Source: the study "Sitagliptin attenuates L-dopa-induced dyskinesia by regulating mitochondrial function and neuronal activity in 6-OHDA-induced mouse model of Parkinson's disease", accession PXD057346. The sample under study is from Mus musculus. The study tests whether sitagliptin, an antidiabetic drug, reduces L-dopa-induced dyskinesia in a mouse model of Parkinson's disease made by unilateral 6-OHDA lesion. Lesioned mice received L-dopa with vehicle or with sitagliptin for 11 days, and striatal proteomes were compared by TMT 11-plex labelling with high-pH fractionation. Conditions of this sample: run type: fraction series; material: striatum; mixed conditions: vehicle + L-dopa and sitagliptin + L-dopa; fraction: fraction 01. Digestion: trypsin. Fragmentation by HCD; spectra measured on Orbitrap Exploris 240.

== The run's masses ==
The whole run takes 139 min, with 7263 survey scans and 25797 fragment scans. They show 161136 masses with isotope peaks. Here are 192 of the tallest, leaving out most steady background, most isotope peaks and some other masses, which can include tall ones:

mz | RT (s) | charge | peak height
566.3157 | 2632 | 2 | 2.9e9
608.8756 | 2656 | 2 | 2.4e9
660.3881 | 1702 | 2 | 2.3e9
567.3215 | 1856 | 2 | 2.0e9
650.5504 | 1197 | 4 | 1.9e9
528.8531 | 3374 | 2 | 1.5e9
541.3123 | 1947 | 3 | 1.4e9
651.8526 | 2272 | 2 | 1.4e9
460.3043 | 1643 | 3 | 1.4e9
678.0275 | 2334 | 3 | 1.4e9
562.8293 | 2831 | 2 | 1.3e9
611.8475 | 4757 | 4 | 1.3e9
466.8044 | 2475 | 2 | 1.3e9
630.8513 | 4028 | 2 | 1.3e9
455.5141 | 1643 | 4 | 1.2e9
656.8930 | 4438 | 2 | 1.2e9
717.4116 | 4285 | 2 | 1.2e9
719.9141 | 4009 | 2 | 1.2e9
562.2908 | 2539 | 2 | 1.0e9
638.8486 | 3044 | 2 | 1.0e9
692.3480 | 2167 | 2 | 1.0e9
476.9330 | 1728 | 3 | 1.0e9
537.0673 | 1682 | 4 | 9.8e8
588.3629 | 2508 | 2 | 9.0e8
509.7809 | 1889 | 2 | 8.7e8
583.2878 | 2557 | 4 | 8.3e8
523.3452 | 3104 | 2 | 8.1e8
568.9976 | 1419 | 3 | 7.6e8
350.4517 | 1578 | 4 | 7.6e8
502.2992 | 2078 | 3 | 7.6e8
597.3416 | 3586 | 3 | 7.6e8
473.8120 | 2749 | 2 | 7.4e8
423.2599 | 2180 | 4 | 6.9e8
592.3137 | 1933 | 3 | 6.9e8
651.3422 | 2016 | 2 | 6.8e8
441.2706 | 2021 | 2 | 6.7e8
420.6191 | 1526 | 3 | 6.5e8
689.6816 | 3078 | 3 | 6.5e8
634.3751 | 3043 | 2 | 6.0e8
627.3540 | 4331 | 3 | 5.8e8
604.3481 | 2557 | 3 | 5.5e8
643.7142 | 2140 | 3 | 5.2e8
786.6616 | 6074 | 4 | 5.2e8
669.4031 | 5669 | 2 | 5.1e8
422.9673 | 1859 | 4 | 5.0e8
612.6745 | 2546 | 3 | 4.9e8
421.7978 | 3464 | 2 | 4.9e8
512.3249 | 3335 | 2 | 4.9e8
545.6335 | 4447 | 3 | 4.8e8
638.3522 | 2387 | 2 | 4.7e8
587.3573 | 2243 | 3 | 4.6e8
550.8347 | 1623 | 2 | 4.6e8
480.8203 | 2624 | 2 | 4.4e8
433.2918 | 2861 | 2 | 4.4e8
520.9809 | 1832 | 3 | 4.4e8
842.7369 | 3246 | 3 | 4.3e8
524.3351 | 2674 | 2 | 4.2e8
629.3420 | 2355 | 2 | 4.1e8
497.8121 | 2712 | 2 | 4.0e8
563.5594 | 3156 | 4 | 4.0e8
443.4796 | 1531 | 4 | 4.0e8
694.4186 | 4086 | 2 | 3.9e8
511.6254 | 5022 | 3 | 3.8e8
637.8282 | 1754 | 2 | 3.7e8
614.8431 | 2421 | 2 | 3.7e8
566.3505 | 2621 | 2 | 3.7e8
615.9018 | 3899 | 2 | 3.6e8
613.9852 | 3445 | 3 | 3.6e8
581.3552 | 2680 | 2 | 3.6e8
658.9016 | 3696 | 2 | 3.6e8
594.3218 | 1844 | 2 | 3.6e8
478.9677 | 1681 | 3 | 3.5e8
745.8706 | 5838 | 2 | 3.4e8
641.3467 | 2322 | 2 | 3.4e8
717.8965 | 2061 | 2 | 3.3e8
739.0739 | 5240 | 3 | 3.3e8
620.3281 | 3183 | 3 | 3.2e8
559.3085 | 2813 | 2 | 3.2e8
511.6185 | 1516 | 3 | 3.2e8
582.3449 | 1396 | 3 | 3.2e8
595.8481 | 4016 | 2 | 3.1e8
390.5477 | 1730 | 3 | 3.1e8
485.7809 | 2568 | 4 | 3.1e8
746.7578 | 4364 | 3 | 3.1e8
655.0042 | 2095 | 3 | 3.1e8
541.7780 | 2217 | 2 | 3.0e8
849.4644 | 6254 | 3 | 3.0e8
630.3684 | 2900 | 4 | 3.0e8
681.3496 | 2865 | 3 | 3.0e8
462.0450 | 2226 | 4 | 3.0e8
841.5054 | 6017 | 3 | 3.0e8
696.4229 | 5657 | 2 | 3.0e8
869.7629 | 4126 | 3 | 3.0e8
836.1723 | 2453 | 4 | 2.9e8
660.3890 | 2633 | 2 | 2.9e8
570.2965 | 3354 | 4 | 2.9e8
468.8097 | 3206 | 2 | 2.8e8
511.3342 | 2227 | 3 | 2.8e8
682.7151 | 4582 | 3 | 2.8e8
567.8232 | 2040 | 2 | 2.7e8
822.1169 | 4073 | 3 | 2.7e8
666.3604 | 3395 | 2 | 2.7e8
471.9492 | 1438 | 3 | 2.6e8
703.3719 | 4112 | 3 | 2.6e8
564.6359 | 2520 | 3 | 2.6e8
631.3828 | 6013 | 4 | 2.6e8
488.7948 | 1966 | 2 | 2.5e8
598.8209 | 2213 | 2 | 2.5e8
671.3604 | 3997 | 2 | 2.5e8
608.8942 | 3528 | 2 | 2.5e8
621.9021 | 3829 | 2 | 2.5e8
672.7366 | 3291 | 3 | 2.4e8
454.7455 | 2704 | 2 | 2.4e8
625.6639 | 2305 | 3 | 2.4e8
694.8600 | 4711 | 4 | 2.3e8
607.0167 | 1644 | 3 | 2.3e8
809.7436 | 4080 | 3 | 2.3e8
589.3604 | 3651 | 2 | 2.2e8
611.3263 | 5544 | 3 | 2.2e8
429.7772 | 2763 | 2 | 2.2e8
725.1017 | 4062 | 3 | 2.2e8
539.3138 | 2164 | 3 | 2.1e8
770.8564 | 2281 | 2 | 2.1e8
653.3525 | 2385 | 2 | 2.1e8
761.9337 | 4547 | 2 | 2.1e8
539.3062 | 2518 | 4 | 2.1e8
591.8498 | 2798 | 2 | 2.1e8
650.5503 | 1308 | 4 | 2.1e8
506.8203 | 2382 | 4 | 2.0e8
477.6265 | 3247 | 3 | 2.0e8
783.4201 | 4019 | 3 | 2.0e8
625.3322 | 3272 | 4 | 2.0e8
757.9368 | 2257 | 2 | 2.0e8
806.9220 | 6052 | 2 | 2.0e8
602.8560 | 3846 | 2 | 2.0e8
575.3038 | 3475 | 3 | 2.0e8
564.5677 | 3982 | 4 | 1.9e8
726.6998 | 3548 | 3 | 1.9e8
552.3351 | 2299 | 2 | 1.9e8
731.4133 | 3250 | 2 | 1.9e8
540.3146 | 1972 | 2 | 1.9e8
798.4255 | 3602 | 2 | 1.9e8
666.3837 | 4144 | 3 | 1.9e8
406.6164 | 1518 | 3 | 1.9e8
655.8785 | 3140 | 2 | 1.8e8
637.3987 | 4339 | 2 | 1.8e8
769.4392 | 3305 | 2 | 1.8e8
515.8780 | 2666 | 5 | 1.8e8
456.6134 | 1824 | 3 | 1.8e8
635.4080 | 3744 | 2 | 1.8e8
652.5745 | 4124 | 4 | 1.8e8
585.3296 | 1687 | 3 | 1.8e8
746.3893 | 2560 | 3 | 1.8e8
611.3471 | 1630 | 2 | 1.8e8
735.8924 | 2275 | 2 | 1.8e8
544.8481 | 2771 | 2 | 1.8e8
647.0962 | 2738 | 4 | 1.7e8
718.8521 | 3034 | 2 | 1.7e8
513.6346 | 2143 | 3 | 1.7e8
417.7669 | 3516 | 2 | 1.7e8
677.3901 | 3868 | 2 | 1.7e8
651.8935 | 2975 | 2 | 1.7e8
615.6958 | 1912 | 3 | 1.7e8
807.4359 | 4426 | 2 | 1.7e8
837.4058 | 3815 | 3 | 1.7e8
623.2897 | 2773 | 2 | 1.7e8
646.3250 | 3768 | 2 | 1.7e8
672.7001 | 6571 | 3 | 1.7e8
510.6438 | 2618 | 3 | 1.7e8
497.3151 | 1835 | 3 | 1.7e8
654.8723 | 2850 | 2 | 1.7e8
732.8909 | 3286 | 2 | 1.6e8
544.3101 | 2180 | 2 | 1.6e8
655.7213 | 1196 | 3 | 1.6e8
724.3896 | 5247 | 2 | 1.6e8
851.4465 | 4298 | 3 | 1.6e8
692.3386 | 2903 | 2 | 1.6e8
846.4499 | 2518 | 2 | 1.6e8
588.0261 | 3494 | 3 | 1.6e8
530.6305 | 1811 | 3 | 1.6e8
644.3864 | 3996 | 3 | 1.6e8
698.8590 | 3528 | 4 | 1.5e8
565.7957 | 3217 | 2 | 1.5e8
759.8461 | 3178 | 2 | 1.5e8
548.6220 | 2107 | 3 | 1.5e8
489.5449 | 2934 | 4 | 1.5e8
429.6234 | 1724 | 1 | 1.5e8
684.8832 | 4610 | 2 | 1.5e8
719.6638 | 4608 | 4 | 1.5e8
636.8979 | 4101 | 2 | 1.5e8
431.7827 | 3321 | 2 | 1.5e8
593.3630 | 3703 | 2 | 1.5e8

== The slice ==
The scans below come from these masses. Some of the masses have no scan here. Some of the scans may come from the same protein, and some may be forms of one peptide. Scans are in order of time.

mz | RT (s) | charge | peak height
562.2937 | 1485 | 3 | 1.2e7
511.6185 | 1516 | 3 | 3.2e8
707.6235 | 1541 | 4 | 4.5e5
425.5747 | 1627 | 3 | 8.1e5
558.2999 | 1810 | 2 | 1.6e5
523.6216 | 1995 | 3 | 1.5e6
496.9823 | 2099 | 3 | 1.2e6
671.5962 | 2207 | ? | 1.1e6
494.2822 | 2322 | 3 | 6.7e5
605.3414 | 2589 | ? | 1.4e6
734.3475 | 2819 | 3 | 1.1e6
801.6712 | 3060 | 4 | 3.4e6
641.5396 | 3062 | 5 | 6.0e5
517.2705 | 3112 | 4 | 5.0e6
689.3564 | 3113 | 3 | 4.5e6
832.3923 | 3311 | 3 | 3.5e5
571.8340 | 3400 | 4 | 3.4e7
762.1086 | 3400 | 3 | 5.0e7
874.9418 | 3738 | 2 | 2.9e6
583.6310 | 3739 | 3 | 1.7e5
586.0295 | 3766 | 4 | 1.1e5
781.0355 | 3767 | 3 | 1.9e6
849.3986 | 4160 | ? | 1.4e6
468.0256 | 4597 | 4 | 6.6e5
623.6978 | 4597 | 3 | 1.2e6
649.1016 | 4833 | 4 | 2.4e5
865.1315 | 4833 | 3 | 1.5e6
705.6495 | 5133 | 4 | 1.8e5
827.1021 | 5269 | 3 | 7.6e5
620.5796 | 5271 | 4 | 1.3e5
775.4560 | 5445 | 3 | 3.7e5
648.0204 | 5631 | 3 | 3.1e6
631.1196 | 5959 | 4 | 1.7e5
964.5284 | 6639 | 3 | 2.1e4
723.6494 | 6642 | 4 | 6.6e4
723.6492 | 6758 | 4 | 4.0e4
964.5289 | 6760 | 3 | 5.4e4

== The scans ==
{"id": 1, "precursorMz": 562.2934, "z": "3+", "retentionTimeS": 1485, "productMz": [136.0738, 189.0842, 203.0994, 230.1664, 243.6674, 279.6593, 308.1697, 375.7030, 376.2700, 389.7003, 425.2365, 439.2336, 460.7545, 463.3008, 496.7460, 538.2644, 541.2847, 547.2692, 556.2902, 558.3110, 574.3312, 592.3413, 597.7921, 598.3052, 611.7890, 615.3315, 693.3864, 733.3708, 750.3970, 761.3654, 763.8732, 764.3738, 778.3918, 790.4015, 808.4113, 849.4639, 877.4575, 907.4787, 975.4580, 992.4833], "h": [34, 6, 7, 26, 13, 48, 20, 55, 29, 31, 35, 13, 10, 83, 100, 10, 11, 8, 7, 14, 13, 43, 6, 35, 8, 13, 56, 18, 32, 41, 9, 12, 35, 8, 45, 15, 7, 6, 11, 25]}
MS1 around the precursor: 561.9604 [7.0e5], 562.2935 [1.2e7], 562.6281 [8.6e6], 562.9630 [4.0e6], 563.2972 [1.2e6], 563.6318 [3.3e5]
Candidates, best first: {"(tmt)-RGDGYVDTESK(tmt)": "99%"}
Source protein: Selenoprotein W (Selenow, P63300)
Peak identities: 376.2700 y1; 463.3008 y2; 592.3413 y3; 693.3864 y4; 808.4113 y5; 907.4787 y6; 558.3110 b3; 279.6593 b3^2; 615.3315 b4; 308.1697 b4^2; 778.3918 b5; 389.7003 b5^2; 877.4575 b6; 439.2336 b6^2; 992.4833 b7; 496.7460 b7^2; 547.2692 b8^2; 611.7890 b9^2; 574.3312 y3-H2O; 790.4015 y5-H2O; 541.2847 b3-NH3; 598.3052 b4-NH3; 761.3654 b5-NH3; 975.4580 b7-NH3; 538.2644 b8-H2O^2; 750.3970 a5; 849.4639 a6; 556.2902 p-H2O^3; 136.0738 immonium Y; 230.1664 cleaved tag

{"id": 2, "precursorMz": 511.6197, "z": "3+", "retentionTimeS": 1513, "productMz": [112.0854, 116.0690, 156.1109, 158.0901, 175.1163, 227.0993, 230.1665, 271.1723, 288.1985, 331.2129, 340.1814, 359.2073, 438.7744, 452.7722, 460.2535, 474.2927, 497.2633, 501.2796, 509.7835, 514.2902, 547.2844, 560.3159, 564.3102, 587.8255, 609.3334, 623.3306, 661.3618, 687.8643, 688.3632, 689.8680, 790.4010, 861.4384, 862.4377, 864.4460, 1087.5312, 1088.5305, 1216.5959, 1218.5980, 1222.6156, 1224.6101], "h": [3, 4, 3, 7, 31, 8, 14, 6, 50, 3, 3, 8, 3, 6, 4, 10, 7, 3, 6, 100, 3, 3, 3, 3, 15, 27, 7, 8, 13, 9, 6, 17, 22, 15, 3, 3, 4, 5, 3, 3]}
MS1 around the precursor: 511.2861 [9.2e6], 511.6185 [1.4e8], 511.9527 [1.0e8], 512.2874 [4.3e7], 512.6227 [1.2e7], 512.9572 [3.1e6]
Candidates, best first: {"(tmt)-ETSK(tmt)DPELR": "99%"}
Source protein: Sepiapterin reductase (Spr, Q64105)
Peak identities: 175.1163 y1; 288.1985 y2; 514.2902 y4; 587.8255 y8^2; 359.2073 b1; 460.2535 b2; 547.2844 b3; 452.7722 b4^2; 623.3306 b7^2; 158.0901 y1-NH3; 271.1723 y2-NH3; 497.2633 y4-NH3; 501.2796 b5-H2O^2; 331.2129 a1; 227.0993 PE internal; 340.1814 PEL internal; 560.3159 SK(tmt)D internal; 661.3618 TSK(tmt)D internal; 112.0854 immonium R-NH3; 230.1665 cleaved tag

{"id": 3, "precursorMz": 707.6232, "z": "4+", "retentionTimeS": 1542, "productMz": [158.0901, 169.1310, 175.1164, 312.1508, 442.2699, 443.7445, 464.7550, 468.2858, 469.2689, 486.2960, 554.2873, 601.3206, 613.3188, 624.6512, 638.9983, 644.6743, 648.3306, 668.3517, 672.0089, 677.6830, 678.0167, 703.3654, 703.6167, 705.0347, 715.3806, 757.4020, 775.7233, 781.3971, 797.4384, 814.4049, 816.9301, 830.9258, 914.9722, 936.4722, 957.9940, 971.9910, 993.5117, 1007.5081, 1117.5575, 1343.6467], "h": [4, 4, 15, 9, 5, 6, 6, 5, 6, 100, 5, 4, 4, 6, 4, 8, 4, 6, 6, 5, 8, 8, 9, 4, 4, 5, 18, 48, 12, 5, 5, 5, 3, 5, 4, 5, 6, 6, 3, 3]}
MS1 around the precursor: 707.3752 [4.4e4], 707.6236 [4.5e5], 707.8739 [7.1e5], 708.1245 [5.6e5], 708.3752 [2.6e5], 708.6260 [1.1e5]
Candidates, best first: {"(tmt)-AREEGRAPEQRPAPNAAPVDPTLR": "90%"}
Source protein: Parafibromin (Cdc73, Q8JZM7)
Peak identities: 175.1164 y1; 486.2960 y4; 601.3206 y5; 797.4384 y7; 914.9722 y17^2; 705.0347 y20^3; 715.3806 b4; 464.7550 b6^2; 613.3188 b9^2; 677.6830 b17^3; 781.3971 b20^3; 158.0901 y1-NH3; 468.2858 y4-H2O; 469.2689 y4-NH3; 830.9258 b13-NH3^2; 936.4722 b15-NH3^2; 971.9910 b16-NH3^2; 1007.5081 b17-NH3^2; 703.3654 p-NH3^4; 312.1508 PVD internal; 678.0167 b17^3 13C; 703.6167 p-NH3^4 13C

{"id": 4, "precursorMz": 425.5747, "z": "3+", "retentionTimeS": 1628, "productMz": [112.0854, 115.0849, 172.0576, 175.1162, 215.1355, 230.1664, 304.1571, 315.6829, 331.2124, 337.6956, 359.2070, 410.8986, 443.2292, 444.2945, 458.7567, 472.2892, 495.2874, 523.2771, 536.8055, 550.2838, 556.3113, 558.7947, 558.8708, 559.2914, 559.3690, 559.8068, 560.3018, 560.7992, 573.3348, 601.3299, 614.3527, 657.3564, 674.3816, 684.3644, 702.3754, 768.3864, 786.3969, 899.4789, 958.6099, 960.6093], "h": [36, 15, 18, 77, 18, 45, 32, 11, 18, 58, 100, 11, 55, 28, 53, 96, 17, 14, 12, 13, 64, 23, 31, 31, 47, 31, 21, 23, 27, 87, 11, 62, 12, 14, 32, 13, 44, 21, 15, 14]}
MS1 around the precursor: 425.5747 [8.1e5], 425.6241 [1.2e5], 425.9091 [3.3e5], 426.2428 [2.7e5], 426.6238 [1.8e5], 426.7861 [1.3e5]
Candidates, best first: {"(tmt)-ELETLRER": "99%"}
Source protein: Formin-like protein 1 (Fmnl1, Q9JL26)
Peak identities: 175.1162 y1; 304.1571 y2; 674.3816 y5; 337.6956 y5^2; 458.7567 y7^2; 359.2070 b1; 472.2892 b2; 601.3299 b3; 702.3754 b4; 443.2292 y3-NH3; 556.3113 y4-NH3; 657.3564 y5-NH3; 786.3969 y6-NH3; 899.4789 y7-NH3; 684.3644 b4-H2O; 331.2124 a1; 444.2945 a2; 573.3348 a3; 215.1355 TL internal; 112.0854 immonium R-NH3; 230.1664 cleaved tag

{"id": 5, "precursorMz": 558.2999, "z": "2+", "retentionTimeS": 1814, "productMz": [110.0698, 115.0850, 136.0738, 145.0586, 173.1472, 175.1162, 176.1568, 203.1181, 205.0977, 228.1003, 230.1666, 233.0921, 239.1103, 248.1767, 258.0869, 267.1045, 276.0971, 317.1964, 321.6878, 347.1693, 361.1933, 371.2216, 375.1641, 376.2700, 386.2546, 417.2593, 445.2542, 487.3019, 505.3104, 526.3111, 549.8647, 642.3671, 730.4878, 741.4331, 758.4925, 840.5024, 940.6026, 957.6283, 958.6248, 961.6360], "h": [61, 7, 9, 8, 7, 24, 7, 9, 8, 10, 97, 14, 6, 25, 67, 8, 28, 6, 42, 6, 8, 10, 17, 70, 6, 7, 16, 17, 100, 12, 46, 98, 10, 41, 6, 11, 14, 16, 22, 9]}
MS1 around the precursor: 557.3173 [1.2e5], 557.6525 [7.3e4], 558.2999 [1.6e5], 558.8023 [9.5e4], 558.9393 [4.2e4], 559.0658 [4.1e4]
Candidates, best first: none found

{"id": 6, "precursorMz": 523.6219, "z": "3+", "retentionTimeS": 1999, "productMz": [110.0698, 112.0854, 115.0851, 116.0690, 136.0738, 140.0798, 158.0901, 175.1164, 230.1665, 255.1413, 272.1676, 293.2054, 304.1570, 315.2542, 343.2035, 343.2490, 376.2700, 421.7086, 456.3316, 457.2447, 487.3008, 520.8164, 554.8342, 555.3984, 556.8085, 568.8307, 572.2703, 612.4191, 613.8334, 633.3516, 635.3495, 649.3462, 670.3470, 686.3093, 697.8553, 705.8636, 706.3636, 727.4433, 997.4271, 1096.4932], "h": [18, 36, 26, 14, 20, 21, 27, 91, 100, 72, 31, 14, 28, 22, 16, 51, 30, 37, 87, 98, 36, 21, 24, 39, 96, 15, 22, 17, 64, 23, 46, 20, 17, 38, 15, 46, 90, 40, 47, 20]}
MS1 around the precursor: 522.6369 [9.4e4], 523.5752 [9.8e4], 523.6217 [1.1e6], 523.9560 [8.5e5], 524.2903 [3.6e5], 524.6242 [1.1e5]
Candidates, best first: {"(tmt)-LLVGDRNDNAPR": "99%"}
Source protein: Protocadherin gamma B4 (Pcdhgb4, Q91XX6)
Peak identities: 175.1164 y1; 272.1676 y2; 343.2035 y3; 457.2447 y4; 572.2703 y5; 686.3093 y6; 421.7086 y7^2; 343.2490 b1; 456.3316 b2; 555.3984 b3; 612.4191 b4; 727.4433 b5; 556.8085 b8^2; 613.8334 b9^2; 649.3462 b10^2; 158.0901 y1-NH3; 255.1413 y2-NH3; 997.4271 y9-NH3; 1096.4932 y10-NH3; 315.2542 a1; 112.0854 immonium R-NH3; 230.1665 cleaved tag

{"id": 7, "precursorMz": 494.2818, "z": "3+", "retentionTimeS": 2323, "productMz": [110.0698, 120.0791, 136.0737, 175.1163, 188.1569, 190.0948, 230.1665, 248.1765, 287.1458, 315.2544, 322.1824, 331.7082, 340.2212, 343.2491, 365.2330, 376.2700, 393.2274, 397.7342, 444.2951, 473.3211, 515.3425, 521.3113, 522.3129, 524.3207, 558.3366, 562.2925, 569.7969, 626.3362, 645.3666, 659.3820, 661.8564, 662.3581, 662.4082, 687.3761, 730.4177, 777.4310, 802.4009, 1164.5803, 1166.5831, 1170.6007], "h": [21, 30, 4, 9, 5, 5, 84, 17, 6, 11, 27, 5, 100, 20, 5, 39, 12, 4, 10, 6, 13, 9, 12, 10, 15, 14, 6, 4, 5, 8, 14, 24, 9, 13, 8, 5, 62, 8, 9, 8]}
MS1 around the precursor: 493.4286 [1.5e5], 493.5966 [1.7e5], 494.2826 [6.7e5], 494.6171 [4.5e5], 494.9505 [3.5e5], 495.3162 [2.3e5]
Candidates, best first: {"(tmt)-LTNEDFRK(tmt)": "99%"}
Source protein: Protein Red (Ik, Q9Z1M8)
Peak identities: 376.2700 y1; 340.2212 y3^2; 397.7342 y4^2; 569.7969 y7^2; 343.2491 b1; 444.2951 b2; 558.3366 b3; 687.3761 b4; 802.4009 b5; 515.3425 y2-NH3; 662.4082 y3-NH3; 331.7082 y3-NH3^2; 777.4310 y4-NH3; 315.2544 a1; 659.3820 a4; 120.0791 immonium F; 230.1665 cleaved tag

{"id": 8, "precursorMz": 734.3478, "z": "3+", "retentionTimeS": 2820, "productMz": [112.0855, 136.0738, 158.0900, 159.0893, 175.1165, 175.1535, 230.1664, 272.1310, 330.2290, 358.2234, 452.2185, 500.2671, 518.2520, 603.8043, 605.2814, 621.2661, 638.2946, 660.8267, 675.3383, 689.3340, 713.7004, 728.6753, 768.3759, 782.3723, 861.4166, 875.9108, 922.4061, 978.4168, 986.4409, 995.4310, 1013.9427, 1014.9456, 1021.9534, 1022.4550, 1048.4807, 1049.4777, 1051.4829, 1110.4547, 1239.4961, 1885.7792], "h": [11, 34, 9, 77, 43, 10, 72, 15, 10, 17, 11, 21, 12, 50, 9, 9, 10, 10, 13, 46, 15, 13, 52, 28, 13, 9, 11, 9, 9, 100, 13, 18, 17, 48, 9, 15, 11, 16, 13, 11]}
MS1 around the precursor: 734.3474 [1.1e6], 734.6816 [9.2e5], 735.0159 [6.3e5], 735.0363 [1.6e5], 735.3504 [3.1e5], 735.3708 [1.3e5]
Candidates, best first: {"(tmt)-QC(cam)SK(tmt)EDGGGWWYNR": "99%"}
Source protein: Fibrinogen beta chain (Fgb, Q8K0E8)
Peak identities: 175.1165 y1; 452.2185 y3; 638.2946 y4; 995.4310 y8; 1110.4547 y9; 1239.4961 y10; 922.4061 y13^2; 358.2234 b1; 518.2520 b2; 605.2814 b3; 603.8043 b6^2; 660.8267 b8^2; 689.3340 b9^2; 782.3723 b10^2; 158.0900 y1-NH3; 272.1310 y2-NH3; 621.2661 y4-NH3; 330.2290 a1; 728.6753 p-NH3^3; 112.0855 immonium R-NH3; 136.0738 immonium Y; 159.0893 immonium W; 230.1664 cleaved tag

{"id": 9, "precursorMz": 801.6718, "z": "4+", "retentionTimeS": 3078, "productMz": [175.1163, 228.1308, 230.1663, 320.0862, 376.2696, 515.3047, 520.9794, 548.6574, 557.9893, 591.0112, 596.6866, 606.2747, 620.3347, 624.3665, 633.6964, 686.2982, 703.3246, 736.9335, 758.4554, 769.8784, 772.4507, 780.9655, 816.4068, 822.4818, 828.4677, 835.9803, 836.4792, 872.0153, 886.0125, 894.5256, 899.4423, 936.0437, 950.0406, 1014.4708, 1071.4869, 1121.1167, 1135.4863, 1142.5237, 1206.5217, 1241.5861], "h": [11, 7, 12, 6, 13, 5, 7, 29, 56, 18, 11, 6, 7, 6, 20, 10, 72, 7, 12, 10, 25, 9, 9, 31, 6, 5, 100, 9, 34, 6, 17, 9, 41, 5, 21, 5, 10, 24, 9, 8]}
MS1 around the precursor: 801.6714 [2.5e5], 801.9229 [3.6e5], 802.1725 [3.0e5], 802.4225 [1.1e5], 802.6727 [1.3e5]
Candidates, best first: {"(tmt)-IK(tmt)EIRESTGAQVQVAGDM(ox)LPNSTER": "99%"}
Source protein: Poly(rC)-binding protein 2 (Pcbp2, Q61990) (or a close relative)
Peak identities: 175.1163 y1; 606.2747 y5; 703.3246 y6; 816.4068 y7; 1135.4863 y10; 1206.5217 y11; 736.9335 b9^2; 772.4507 b10^2; 515.3047 b10^3; 836.4792 b11^2; 557.9893 b11^3; 886.0125 b12^2; 591.0112 b12^3; 950.0406 b13^2; 633.6964 b13^3; 1121.1167 b17^2; 686.2982 y6-NH3; 899.4423 y8-CH4SO; 1014.4708 y9-CH4SO; 1071.4869 y10-CH4SO; 1142.5237 y11-CH4SO; 1241.5861 y12-CH4SO; 228.1308 QV internal; 320.0862 GDM(ox) internal; 230.1663 cleaved tag

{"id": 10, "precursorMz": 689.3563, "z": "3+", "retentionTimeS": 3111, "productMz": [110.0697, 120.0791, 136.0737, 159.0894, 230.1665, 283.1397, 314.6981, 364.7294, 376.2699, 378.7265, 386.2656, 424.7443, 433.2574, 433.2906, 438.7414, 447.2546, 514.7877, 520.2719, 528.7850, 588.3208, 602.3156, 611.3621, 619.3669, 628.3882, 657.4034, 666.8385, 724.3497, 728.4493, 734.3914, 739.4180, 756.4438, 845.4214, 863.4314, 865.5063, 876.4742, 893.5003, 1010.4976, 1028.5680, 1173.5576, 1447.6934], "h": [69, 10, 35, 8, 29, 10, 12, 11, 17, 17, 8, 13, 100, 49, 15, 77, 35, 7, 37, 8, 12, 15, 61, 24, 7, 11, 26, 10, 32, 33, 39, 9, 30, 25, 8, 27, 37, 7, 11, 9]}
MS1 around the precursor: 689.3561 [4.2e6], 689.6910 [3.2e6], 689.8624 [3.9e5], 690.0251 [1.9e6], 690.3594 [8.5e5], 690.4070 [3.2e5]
Candidates, best first: {"(tmt)-RIEQHYFEDWGK(tmt)": "99%"}
Source protein: Metaxin-2 (Mtx2, O88441)
Peak identities: 376.2699 y1; 433.2906 y2; 619.3669 y3; 734.3914 y4; 863.4314 y5; 1010.4976 y6; 1173.5576 y7; 386.2656 b1; 628.3882 b3; 314.6981 b3^2; 756.4438 b4; 378.7265 b4^2; 893.5003 b5; 447.2546 b5^2; 528.7850 b6^2; 602.3156 b7^2; 666.8385 b8^2; 1447.6934 b9; 724.3497 b9^2; 845.4214 y5-H2O; 611.3621 b3-NH3; 739.4180 b4-NH3; 876.4742 b5-NH3; 438.7414 b5-NH3^2; 520.2719 b6-NH3^2; 728.4493 a4; 865.5063 a5; 110.0697 immonium H; 120.0791 immonium F; 136.0737 immonium Y; 159.0894 immonium W; 230.1665 cleaved tag

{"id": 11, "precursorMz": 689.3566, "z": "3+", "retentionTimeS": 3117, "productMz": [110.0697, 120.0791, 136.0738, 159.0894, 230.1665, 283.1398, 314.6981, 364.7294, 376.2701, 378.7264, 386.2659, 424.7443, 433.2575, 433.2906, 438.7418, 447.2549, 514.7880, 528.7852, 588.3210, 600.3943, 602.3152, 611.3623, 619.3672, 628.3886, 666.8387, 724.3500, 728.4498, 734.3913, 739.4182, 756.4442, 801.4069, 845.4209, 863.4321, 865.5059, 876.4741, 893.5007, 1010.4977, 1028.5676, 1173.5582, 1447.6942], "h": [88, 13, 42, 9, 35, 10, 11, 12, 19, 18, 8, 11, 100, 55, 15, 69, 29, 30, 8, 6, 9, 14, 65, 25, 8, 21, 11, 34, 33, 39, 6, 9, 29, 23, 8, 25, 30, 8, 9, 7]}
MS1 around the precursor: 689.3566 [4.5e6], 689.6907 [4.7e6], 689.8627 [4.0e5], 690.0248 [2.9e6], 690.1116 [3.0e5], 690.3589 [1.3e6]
Same precursor as scan 10 and at about the same time. Recurring here: that scan's b9^2, y1, y2, y3, y4, y5, y6 and y7.
Candidates, best first: {"(tmt)-RIEQHYFEDWGK(tmt)": "99%"}
Source protein: Metaxin-2 (Mtx2, O88441)
Peak identities: 376.2701 y1; 433.2906 y2; 619.3672 y3; 734.3913 y4; 863.4321 y5; 1010.4977 y6; 1173.5582 y7; 386.2659 b1; 628.3886 b3; 314.6981 b3^2; 756.4442 b4; 378.7264 b4^2; 893.5007 b5; 447.2549 b5^2; 528.7852 b6^2; 602.3152 b7^2; 666.8387 b8^2; 1447.6942 b9; 724.3500 b9^2; 845.4209 y5-H2O; 611.3623 b3-NH3; 739.4182 b4-NH3; 876.4741 b5-NH3; 438.7418 b5-NH3^2; 600.3943 a3; 728.4498 a4; 865.5059 a5; 110.0697 immonium H; 120.0791 immonium F; 136.0738 immonium Y; 159.0894 immonium W; 230.1665 cleaved tag

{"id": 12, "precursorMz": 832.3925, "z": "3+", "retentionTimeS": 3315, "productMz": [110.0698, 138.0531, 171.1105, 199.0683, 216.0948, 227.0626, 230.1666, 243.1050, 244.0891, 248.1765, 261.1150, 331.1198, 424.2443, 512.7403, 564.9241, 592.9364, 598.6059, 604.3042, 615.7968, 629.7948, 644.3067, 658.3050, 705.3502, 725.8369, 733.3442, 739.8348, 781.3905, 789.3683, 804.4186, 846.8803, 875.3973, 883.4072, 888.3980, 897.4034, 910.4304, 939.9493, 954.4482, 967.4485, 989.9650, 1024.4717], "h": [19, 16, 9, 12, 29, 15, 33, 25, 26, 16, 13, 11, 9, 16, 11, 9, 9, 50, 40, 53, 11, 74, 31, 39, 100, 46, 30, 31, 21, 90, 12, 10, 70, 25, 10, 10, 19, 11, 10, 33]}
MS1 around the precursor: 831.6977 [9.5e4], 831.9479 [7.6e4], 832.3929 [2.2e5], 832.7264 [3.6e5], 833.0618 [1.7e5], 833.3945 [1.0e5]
Candidates, best first: {"(tmt)-GHLEN(deam)EGGPHGYVN(deam)TLAVASQN": "95%"}
Source protein: Transmembrane protein 121B (Tmem121b, Q99MX7)
Peak identities: 261.1150 y2; 424.2443 b2; 781.3905 b5; 910.4304 b6; 967.4485 b7; 1024.4717 b8; 512.7403 b8^2; 629.7948 b10^2; 658.3050 b11^2; 739.8348 b12^2; 789.3683 b13^2; 846.8803 b14^2; 897.4034 b15^2; 243.1050 y2-H2O; 244.0891 y2-NH3; 331.1198 y3-NH3; 888.3980 b15-H2O^2; 171.1105 AV internal; 216.0948 SQ internal; 110.0698 immonium H; 230.1666 cleaved tag

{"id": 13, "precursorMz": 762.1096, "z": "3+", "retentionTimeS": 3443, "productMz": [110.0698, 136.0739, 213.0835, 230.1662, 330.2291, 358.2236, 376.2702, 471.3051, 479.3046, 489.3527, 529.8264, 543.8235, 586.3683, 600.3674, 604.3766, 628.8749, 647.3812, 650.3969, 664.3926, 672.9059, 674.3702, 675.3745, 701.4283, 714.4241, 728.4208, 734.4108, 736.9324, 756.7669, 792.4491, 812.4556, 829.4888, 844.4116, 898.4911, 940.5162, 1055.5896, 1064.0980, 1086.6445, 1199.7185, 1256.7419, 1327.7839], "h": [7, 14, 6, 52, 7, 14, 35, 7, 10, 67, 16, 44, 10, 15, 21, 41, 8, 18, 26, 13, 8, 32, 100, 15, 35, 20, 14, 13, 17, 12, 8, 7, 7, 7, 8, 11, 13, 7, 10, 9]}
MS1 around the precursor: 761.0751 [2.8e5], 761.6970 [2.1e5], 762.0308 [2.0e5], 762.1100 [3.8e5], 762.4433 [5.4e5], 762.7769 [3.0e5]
Candidates, best first: {"(tmt)-QLK(tmt)EELGAQQPDLK(tmt)": "99%"}
Source protein: Sepiapterin reductase (Spr, Q64105)
Peak identities: 376.2702 y1; 489.3527 y2; 604.3766 y3; 701.4283 y4; 829.4888 y5; 358.2236 b1; 471.3051 b2; 479.3046 b4^2; 1086.6445 b5; 543.8235 b5^2; 1199.7185 b6; 600.3674 b6^2; 1256.7419 b7; 628.8749 b7^2; 1327.7839 b8; 664.3926 b8^2; 728.4208 b9^2; 792.4491 b10^2; 898.4911 b12^2; 586.3683 y3-H2O; 812.4556 y5-NH3; 940.5162 y6-NH3; 330.2291 a1; 213.0835 PD internal; 230.1662 cleaved tag

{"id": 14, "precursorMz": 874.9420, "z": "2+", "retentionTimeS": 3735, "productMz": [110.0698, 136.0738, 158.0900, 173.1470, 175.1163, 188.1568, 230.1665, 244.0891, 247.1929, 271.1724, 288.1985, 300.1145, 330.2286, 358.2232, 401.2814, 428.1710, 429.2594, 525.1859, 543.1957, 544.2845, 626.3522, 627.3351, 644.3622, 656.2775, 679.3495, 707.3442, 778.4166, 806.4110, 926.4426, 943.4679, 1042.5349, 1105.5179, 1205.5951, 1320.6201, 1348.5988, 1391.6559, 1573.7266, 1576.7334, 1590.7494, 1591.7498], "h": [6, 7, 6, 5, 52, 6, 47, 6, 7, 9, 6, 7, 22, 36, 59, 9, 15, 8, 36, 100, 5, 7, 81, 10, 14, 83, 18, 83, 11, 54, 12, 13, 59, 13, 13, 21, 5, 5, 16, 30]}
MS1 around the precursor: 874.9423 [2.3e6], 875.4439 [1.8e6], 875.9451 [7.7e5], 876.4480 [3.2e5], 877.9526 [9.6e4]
Candidates, best first: {"(tmt)-QADYVPSDQDLLR": "99%"}
Source protein: Guanine nucleotide-binding protein G(s) subunit alpha isoforms XLas (Gnas, Q6R0H7)
Peak identities: 175.1163 y1; 288.1985 y2; 401.2814 y3; 644.3622 y5; 943.4679 y8; 1042.5349 y9; 1205.5951 y10; 1320.6201 y11; 1391.6559 y12; 358.2232 b1; 429.2594 b2; 544.2845 b3; 707.3442 b4; 806.4110 b5; 1105.5179 b8; 1348.5988 b10; 158.0900 y1-NH3; 271.1724 y2-NH3; 626.3522 y5-H2O; 627.3351 y5-NH3; 926.4426 y8-NH3; 330.2286 a1; 679.3495 a4; 778.4166 a5; 244.0891 DQ internal; 300.1145 PSD internal; 428.1710 PSDQ internal; 543.1957 PSDQD internal; 656.2775 PSDQDL internal; 136.0738 immonium Y; 230.1665 cleaved tag

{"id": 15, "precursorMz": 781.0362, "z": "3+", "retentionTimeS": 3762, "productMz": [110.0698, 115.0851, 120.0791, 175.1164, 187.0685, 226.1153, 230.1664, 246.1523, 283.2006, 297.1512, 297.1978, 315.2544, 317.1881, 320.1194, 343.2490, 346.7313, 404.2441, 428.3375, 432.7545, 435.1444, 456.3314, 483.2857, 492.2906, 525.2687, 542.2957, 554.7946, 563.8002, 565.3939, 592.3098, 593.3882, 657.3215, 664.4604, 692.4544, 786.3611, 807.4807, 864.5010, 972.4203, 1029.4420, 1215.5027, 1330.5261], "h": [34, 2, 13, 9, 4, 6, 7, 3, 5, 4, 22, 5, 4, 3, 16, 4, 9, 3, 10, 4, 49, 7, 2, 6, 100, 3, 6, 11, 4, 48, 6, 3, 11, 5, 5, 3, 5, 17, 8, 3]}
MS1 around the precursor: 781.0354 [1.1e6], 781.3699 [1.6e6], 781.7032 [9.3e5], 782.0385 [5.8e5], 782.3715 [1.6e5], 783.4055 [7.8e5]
Candidates, best first: {"(tmt)-ILHVN(deam)GFN(deam)GEGGEEDPQAAR": "99%"}
Source protein: Guanine nucleotide-binding protein G(s) subunit alpha isoforms XLas (Gnas, Q6R0H7)
Peak identities: 175.1164 y1; 246.1523 y2; 317.1881 y3; 542.2957 y5; 657.3215 y6; 786.3611 y7; 972.4203 y9; 1029.4420 y10; 1215.5027 y12; 1330.5261 y13; 343.2490 b1; 456.3314 b2; 593.3882 b3; 297.1978 b3^2; 692.4544 b4; 346.7313 b4^2; 807.4807 b5; 404.2441 b5^2; 864.5010 b6; 432.7545 b6^2; 563.8002 b8^2; 592.3098 b9^2; 525.2687 y5-NH3; 554.7946 b8-H2O^2; 315.2544 a1; 428.3375 a2; 565.3939 a3; 664.4604 a4; 187.0685 GE internal; 226.1153 PQ internal; 297.1512 PQA internal; 320.1194 N(deam)GF internal; 435.1444 N(deam)GFN(deam) internal; 110.0698 immonium H; 120.0791 immonium F; 230.1664 cleaved tag

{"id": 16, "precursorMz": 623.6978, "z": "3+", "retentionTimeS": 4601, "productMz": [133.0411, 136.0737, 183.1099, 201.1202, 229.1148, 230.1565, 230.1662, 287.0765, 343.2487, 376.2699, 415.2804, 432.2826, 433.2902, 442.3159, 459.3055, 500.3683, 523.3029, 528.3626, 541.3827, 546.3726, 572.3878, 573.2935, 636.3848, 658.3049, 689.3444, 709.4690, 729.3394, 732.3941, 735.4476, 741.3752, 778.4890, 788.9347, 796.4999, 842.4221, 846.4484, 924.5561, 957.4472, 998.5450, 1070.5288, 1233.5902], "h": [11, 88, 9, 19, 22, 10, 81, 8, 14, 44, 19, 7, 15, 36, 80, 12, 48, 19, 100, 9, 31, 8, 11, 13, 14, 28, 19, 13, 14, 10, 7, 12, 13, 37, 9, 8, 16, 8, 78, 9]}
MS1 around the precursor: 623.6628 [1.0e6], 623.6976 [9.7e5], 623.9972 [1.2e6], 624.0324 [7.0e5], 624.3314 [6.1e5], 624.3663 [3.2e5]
Candidates, best first: {"(tmt)-LVVPASQC(cam)GS(-h2o)LIGK(tmt)": "85%"}
Source protein: Poly(rC)-binding protein 2 (Pcbp2, Q61990) (or a close relative)
Peak identities: 376.2699 y1; 433.2902 y2; 546.3726 y3; 343.2487 b1; 442.3159 b2; 541.3827 b3; 709.4690 b5; 796.4999 b6; 924.5561 b7; 415.2804 y2-H2O; 528.3626 y3-H2O; 778.4890 b6-H2O; 287.0765 C(cam)GS(-h2o) internal; 133.0411 immonium C(cam); 230.1662 cleaved tag

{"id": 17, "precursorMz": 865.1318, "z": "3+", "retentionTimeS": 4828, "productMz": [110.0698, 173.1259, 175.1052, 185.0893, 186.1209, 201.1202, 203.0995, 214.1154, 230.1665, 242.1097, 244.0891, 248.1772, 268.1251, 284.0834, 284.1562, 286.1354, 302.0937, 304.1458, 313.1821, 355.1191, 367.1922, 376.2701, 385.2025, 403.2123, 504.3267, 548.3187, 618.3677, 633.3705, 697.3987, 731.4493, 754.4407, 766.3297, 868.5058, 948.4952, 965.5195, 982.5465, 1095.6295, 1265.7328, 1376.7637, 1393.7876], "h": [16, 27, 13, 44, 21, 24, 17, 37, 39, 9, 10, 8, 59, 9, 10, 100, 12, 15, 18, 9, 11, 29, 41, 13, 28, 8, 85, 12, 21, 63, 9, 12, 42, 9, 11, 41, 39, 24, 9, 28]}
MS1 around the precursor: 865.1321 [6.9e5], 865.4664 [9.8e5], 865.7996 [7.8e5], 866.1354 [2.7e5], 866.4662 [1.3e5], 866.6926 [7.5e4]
Candidates, best first: {"TTTVVNVEGDALGAGILNHLNQK(tmt)": "99%"}
Source protein: Neutral amino acid transporter A (Slc1a4, O35874)
Peak identities: 376.2701 y1; 504.3267 y2; 618.3677 y3; 731.4493 y4; 868.5058 y5; 982.5465 y6; 1095.6295 y7; 548.3187 y7^2; 1265.7328 y9; 633.3705 y9^2; 1393.7876 y11; 697.3987 y11^2; 203.0995 b2; 304.1458 b3; 403.2123 b4; 965.5195 y6-NH3; 1376.7637 y11-NH3; 185.0893 b2-H2O; 286.1354 b3-H2O; 385.2025 b4-H2O; 175.1052 a2; 173.1259 TV-CO internal; 186.1209 VN-CO internal; 201.1202 TV internal; 214.1154 VN internal; 244.0891 GDA internal; 284.0834 EGD-H2O internal; 302.0937 EGD internal; 313.1821 VVN internal; 110.0698 immonium H; 230.1665 cleaved tag

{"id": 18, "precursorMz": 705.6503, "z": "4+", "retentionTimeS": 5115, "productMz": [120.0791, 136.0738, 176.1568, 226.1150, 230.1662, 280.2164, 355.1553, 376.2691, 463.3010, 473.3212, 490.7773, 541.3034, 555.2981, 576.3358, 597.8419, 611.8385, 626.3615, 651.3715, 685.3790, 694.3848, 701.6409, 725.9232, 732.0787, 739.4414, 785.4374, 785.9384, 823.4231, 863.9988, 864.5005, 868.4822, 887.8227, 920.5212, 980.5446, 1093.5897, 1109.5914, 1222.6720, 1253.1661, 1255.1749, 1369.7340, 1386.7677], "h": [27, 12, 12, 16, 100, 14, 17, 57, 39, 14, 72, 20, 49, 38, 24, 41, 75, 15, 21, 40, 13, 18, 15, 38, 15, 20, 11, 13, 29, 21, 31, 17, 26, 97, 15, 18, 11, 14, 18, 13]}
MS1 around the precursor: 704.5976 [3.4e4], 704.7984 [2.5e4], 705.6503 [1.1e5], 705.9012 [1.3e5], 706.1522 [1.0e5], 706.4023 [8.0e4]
Candidates, best first: {"(tmt)-K(tmt)FMDELFK(tmt)PQELYSK(tmt)": "99%"}
Source protein: Protein OSCP1 (Oscp1, Q8BHW2)
Peak identities: 376.2691 y1; 463.3010 y2; 626.3615 y3; 739.4414 y4; 868.4822 y5; 1093.5897 y7; 725.9232 y8^2; 920.5212 y11^2; 980.5446 b4; 490.7773 b4^2; 1109.5914 b5; 555.2981 b5^2; 1222.6720 b6; 611.8385 b6^2; 1369.7340 b7; 685.3790 b7^2; 863.9988 b8^2; 576.3358 b8^3; 651.3715 b10^3; 694.3848 b11^3; 732.0787 b12^3; 226.1150 PQ internal; 355.1553 PQE internal; 120.0791 immonium F; 136.0738 immonium Y; 230.1662 cleaved tag

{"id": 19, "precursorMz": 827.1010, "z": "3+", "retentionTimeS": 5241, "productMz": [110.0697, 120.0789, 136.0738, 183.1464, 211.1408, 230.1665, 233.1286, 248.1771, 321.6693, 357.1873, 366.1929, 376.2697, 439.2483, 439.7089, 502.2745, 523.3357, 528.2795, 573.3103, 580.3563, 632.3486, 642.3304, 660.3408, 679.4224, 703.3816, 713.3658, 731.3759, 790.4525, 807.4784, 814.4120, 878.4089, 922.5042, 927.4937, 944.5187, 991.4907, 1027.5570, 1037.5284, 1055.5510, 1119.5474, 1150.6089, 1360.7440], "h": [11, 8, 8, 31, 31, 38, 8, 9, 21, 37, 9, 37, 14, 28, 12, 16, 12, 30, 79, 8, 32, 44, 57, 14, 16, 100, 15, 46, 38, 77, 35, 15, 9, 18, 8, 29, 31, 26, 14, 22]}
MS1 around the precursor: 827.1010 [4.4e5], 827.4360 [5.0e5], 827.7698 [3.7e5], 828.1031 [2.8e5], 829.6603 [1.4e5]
Candidates, best first: {"(tmt)-AGGSASAM(ox)LQPLLDN(deam)QVGFK(tmt)": "98%"}
Source protein: Proteasome subunit beta type-1 (Psmb1, O09061)
Peak identities: 376.2697 y1; 523.3357 y2; 580.3563 y3; 679.4224 y4; 807.4784 y5; 922.5042 y6; 1037.5284 y7; 1150.6089 y8; 632.3486 y9^2; 1360.7440 y10; 502.2745 b4; 573.3103 b5; 660.3408 b6; 731.3759 b7; 878.4089 b8; 991.4907 b9; 1119.5474 b10; 790.4525 y5-NH3; 642.3304 b6-H2O; 713.3658 b7-H2O; 814.4120 b8-CH4SO; 927.4937 b9-CH4SO; 1055.5510 b10-CH4SO; 703.3816 a7; 183.1464 PL-CO internal; 211.1408 PL internal; 439.2483 PLLD internal; 120.0789 immonium F; 230.1665 cleaved tag

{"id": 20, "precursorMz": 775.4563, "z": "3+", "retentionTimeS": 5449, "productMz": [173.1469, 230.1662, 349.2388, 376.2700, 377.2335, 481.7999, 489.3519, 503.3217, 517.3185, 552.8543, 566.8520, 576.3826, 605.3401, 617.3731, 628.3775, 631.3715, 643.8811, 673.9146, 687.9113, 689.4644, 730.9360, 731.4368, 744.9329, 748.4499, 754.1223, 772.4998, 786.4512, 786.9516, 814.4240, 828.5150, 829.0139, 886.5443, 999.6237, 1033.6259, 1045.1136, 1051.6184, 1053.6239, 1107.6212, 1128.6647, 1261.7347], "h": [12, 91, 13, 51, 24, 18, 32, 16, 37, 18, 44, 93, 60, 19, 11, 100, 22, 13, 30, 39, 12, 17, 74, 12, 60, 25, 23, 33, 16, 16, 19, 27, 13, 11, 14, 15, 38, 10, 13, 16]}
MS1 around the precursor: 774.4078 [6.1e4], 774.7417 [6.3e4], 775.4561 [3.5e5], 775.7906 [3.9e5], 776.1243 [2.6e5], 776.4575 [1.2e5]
Candidates, best first: {"(tmt)-FLDK(tmt)AVELNM(ox)ISLK(tmt)": "99%"}
Source protein: Phosphoserine aminotransferase (Psat1, Q99K85)
Peak identities: 376.2700 y1; 489.3519 y2; 576.3826 y3; 689.4644 y4; 377.2335 b1; 605.3401 b3; 481.7999 b4^2; 1033.6259 b5; 517.3185 b5^2; 566.8520 b6^2; 1261.7347 b7; 631.3715 b7^2; 687.9113 b8^2; 744.9329 b9^2; 772.4998 y5-CH4SO; 886.5443 y6-CH4SO; 999.6237 y7-CH4SO; 1128.6647 y8-CH4SO; 349.2388 a1; 754.1223 p-CH4SO^3; 230.1662 cleaved tag

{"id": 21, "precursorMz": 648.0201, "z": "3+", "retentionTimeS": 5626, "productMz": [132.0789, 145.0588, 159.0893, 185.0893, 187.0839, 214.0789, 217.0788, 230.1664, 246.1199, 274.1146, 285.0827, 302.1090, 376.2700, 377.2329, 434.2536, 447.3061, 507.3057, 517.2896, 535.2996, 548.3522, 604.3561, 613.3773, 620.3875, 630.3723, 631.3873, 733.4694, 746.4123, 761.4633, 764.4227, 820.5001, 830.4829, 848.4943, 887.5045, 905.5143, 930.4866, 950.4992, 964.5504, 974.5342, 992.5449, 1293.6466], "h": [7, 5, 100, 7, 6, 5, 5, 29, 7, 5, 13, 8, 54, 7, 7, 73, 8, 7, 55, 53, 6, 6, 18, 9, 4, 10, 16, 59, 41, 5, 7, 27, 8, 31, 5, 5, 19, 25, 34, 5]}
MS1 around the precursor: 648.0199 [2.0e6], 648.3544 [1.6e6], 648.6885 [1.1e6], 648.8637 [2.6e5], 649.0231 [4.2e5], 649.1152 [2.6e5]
Candidates, best first: {"(tmt)-FGTLLSGSWDTTAK(tmt)": "99%"}
Source protein: Phospholipase A-2-activating protein (Plaa, P27612)
Peak identities: 376.2700 y1; 447.3061 y2; 548.3522 y3; 764.4227 y5; 950.4992 y6; 377.2329 b1; 434.2536 b2; 535.2996 b3; 761.4633 b5; 848.4943 b6; 905.5143 b7; 992.5449 b8; 1293.6466 b10; 631.3873 y4-H2O; 746.4123 y5-H2O; 517.2896 b3-H2O; 630.3723 b4-H2O; 830.4829 b6-H2O; 887.5045 b7-H2O; 974.5342 b8-H2O; 507.3057 a3; 733.4694 a5; 820.5001 a6; 964.5504 a8; 145.0588 SG internal; 217.0788 DT internal; 246.1199 SW-CO internal; 274.1146 SW internal; 302.1090 WD internal; 159.0893 immonium W; 230.1664 cleaved tag

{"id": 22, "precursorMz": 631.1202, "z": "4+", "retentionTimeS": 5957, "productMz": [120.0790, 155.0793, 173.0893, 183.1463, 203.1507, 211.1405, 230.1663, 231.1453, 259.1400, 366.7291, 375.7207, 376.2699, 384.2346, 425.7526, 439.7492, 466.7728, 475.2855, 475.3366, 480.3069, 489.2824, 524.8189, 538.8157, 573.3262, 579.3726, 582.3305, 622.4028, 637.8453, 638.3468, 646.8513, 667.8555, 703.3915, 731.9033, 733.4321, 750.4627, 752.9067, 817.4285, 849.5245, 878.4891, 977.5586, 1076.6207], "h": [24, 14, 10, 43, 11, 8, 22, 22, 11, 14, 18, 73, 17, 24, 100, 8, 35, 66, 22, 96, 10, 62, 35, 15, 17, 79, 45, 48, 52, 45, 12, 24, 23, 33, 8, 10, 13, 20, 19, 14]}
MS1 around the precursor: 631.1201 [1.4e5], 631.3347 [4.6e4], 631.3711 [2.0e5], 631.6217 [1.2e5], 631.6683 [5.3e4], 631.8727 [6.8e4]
Candidates, best first: {"(tmt)-IHVGNQVVSELGPIVQFVK(tmt)": "99%"}
Source protein: Metaxin-2 (Mtx2, O88441)
Peak identities: 376.2699 y1; 475.3366 y2; 622.4028 y3; 750.4627 y4; 849.5245 y5; 480.3069 b2; 579.3726 b3; 375.7207 b5^2; 878.4891 b6; 439.7492 b6^2; 977.5586 b7; 489.2824 b7^2; 1076.6207 b8; 538.8157 b8^2; 582.3305 b9^2; 646.8513 b10^2; 703.3915 b11^2; 731.9033 b12^2; 733.4321 y4-NH3; 573.3262 b9-H2O^2; 637.8453 b10-H2O^2; 155.0793 GP internal; 183.1463 PI-CO internal; 211.1405 PI internal; 120.0790 immonium F; 230.1663 cleaved tag; 638.3468 b10-H2O^2 13C

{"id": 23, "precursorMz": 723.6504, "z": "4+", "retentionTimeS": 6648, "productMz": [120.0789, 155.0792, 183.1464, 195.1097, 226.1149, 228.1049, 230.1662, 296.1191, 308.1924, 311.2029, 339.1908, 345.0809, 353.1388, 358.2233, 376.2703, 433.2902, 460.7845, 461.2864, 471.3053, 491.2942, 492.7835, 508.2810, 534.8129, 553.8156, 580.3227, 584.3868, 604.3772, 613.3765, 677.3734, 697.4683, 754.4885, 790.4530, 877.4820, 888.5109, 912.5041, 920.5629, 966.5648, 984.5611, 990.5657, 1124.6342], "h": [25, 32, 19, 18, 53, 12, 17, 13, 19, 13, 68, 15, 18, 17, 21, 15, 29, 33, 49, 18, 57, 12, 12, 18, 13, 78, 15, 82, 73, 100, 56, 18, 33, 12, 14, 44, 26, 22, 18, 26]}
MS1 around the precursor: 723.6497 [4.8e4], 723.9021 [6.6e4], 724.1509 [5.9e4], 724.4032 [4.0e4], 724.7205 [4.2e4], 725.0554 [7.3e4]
Candidates, best first: {"(tmt)-QILLGPN(deam)TGLSGGMPGALPPLPGK(tmt)M(ox)": "90%"}
Source protein: Mitochondrial import receptor subunit TOM22 homolog (Tomm22, Q9CPQ3)
Peak identities: 580.3227 y3; 677.3734 y4; 339.1908 y4^2; 790.4530 y5; 984.5611 y7; 492.7835 y7^2; 358.2233 b1; 471.3053 b2; 584.3868 b3; 697.4683 b4; 754.4885 b5; 966.5648 b7; 1124.6342 b9; 613.3765 y4-CH4SO; 920.5629 y7-CH4SO; 460.7845 y7-CH4SO^2; 155.0792 GP internal; 195.1097 PP internal; 226.1149 PGA internal; 308.1924 LPP internal; 230.1662 cleaved tag; 461.2864 y7-CH4SO^2 13C

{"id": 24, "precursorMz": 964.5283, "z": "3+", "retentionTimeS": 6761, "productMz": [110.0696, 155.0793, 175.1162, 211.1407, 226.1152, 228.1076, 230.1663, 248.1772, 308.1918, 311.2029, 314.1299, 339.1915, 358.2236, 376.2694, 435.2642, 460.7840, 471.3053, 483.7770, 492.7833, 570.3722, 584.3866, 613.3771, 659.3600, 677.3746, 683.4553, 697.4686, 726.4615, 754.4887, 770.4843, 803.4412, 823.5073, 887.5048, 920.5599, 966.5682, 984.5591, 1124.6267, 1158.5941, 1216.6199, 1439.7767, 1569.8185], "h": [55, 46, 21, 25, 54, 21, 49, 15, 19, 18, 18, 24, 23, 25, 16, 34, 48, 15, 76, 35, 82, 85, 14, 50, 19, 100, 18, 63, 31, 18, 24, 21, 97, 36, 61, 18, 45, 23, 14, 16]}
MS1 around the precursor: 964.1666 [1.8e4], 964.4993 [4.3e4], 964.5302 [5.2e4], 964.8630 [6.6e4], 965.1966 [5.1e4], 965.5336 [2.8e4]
The same neutral mass as scan 23, at another charge, but 2 min later. Recurring here: that scan's b4, b5, b7, b9, y4, y4^2, y7 and y7^2.
Candidates, best first: {"(tmt)-QILLGPN(deam)TGLSGGMPGALPPLPGK(tmt)M(ox)": "90%"}
Source protein: Mitochondrial import receptor subunit TOM22 homolog (Tomm22, Q9CPQ3)
Peak identities: 677.3746 y4; 339.1915 y4^2; 887.5048 y6; 984.5591 y7; 492.7833 y7^2; 358.2236 b1; 471.3053 b2; 584.3866 b3; 697.4686 b4; 754.4887 b5; 966.5682 b7; 1124.6267 b9; 1569.8185 b14; 613.3771 y4-CH4SO; 659.3600 y4-H2O; 726.4615 y5-CH4SO; 823.5073 y6-CH4SO; 920.5599 y7-CH4SO; 460.7840 y7-CH4SO^2; 226.1152 PGA internal; 308.1918 LPP internal; 314.1299 PN(deam)T internal; 230.1663 cleaved tag

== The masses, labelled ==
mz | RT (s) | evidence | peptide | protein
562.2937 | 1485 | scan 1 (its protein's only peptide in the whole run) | (tmt)-RGDGYVDTESK(tmt) | Selenow (rests on one peptide)
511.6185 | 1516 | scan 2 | (tmt)-ETSK(tmt)DPELR | Spr
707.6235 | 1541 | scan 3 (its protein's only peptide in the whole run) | (tmt)-AREEGRAPEQRPAPNAAPVDPTLR | Cdc73 (rests on one peptide)
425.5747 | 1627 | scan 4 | (tmt)-ELETLRER | Fmnl1
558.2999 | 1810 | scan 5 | unassigned | -
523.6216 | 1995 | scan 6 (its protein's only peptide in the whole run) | (tmt)-LLVGDRNDNAPR | Pcdhgb4 (rests on one peptide)
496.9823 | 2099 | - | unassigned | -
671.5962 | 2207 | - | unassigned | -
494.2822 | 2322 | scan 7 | (tmt)-LTNEDFRK(tmt) | Ik
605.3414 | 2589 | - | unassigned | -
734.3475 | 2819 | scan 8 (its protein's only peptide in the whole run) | (tmt)-QC(cam)SK(tmt)EDGGGWWYNR | Fgb (rests on one peptide)
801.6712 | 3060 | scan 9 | (tmt)-IK(tmt)EIRESTGAQVQVAGDM(ox)LPNSTER | Pcbp2 (or a close relative)
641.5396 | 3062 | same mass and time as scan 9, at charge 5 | (tmt)-IK(tmt)EIRESTGAQVQVAGDM(ox)LPNSTER | Pcbp2 (or a close relative)
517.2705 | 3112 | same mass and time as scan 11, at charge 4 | (tmt)-RIEQHYFEDWGK(tmt) | Mtx2
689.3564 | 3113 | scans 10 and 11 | (tmt)-RIEQHYFEDWGK(tmt) | Mtx2
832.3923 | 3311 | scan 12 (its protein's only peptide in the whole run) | (tmt)-GHLEN(deam)EGGPHGYVN(deam)TLAVASQN | Tmem121b (rests on one peptide)
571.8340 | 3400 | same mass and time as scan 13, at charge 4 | (tmt)-QLK(tmt)EELGAQQPDLK(tmt) | Spr
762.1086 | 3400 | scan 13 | (tmt)-QLK(tmt)EELGAQQPDLK(tmt) | Spr
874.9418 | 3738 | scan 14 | (tmt)-QADYVPSDQDLLR | Gnas
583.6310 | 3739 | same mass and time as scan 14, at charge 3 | (tmt)-QADYVPSDQDLLR | Gnas
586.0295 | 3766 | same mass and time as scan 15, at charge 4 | (tmt)-ILHVN(deam)GFN(deam)GEGGEEDPQAAR | Gnas
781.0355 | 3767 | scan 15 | (tmt)-ILHVN(deam)GFN(deam)GEGGEEDPQAAR | Gnas
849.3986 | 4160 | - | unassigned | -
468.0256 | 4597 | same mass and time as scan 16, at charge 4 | (tmt)-LVVPASQC(cam)GS(-h2o)LIGK(tmt) | Pcbp2 (or a close relative)
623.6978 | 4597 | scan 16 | (tmt)-LVVPASQC(cam)GS(-h2o)LIGK(tmt) | Pcbp2 (or a close relative)
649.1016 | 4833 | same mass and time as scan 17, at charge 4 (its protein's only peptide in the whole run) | TTTVVNVEGDALGAGILNHLNQK(tmt) | Slc1a4 (rests on one peptide)
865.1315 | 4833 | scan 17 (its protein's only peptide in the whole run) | TTTVVNVEGDALGAGILNHLNQK(tmt) | Slc1a4 (rests on one peptide)
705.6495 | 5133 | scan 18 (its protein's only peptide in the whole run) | (tmt)-K(tmt)FMDELFK(tmt)PQELYSK(tmt) | Oscp1 (rests on one peptide)
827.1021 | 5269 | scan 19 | (tmt)-AGGSASAM(ox)LQPLLDN(deam)QVGFK(tmt) | Psmb1
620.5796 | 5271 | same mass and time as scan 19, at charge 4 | (tmt)-AGGSASAM(ox)LQPLLDN(deam)QVGFK(tmt) | Psmb1
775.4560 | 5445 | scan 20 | (tmt)-FLDK(tmt)AVELNM(ox)ISLK(tmt) | Psat1
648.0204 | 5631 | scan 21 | (tmt)-FGTLLSGSWDTTAK(tmt) | Plaa
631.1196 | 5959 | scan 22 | (tmt)-IHVGNQVVSELGPIVQFVK(tmt) | Mtx2
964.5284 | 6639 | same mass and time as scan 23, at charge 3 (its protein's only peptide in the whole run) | (tmt)-QILLGPN(deam)TGLSGGMPGALPPLPGK(tmt)M(ox) | Tomm22 (rests on one peptide)
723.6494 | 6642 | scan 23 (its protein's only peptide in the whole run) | (tmt)-QILLGPN(deam)TGLSGGMPGALPPLPGK(tmt)M(ox) | Tomm22 (rests on one peptide)
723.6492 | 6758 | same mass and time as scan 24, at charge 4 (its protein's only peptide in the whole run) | (tmt)-QILLGPN(deam)TGLSGGMPGALPPLPGK(tmt)M(ox) | Tomm22 (rests on one peptide)
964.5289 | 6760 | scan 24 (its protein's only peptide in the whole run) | (tmt)-QILLGPN(deam)TGLSGGMPGALPPLPGK(tmt)M(ox) | Tomm22 (rests on one peptide)

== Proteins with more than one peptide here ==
- Scans 2 and 13: 2 peptides of Sepiapterin reductase (Spr, Q64105). These scans cover residues 50-63 and 212-220 of its 261 residues.
- Scans 9 and 16: 2 peptides of Poly(rC)-binding protein 2 (Pcbp2, Q61990). These scans cover residues 102-115 and 120-144 of its 362 residues. Each could also come from a close relative.
- Scans 10, 11 and 22: 2 peptides of Metaxin-2 (Mtx2, O88441). These scans cover residues 75-93 and 248-259 of its 263 residues.
- Scans 14 and 15: 2 peptides of Guanine nucleotide-binding protein G(s) subunit alpha isoforms XLas (Gnas, Q6R0H7). These scans cover residues 801-820 and 926-938 of its 1133 residues.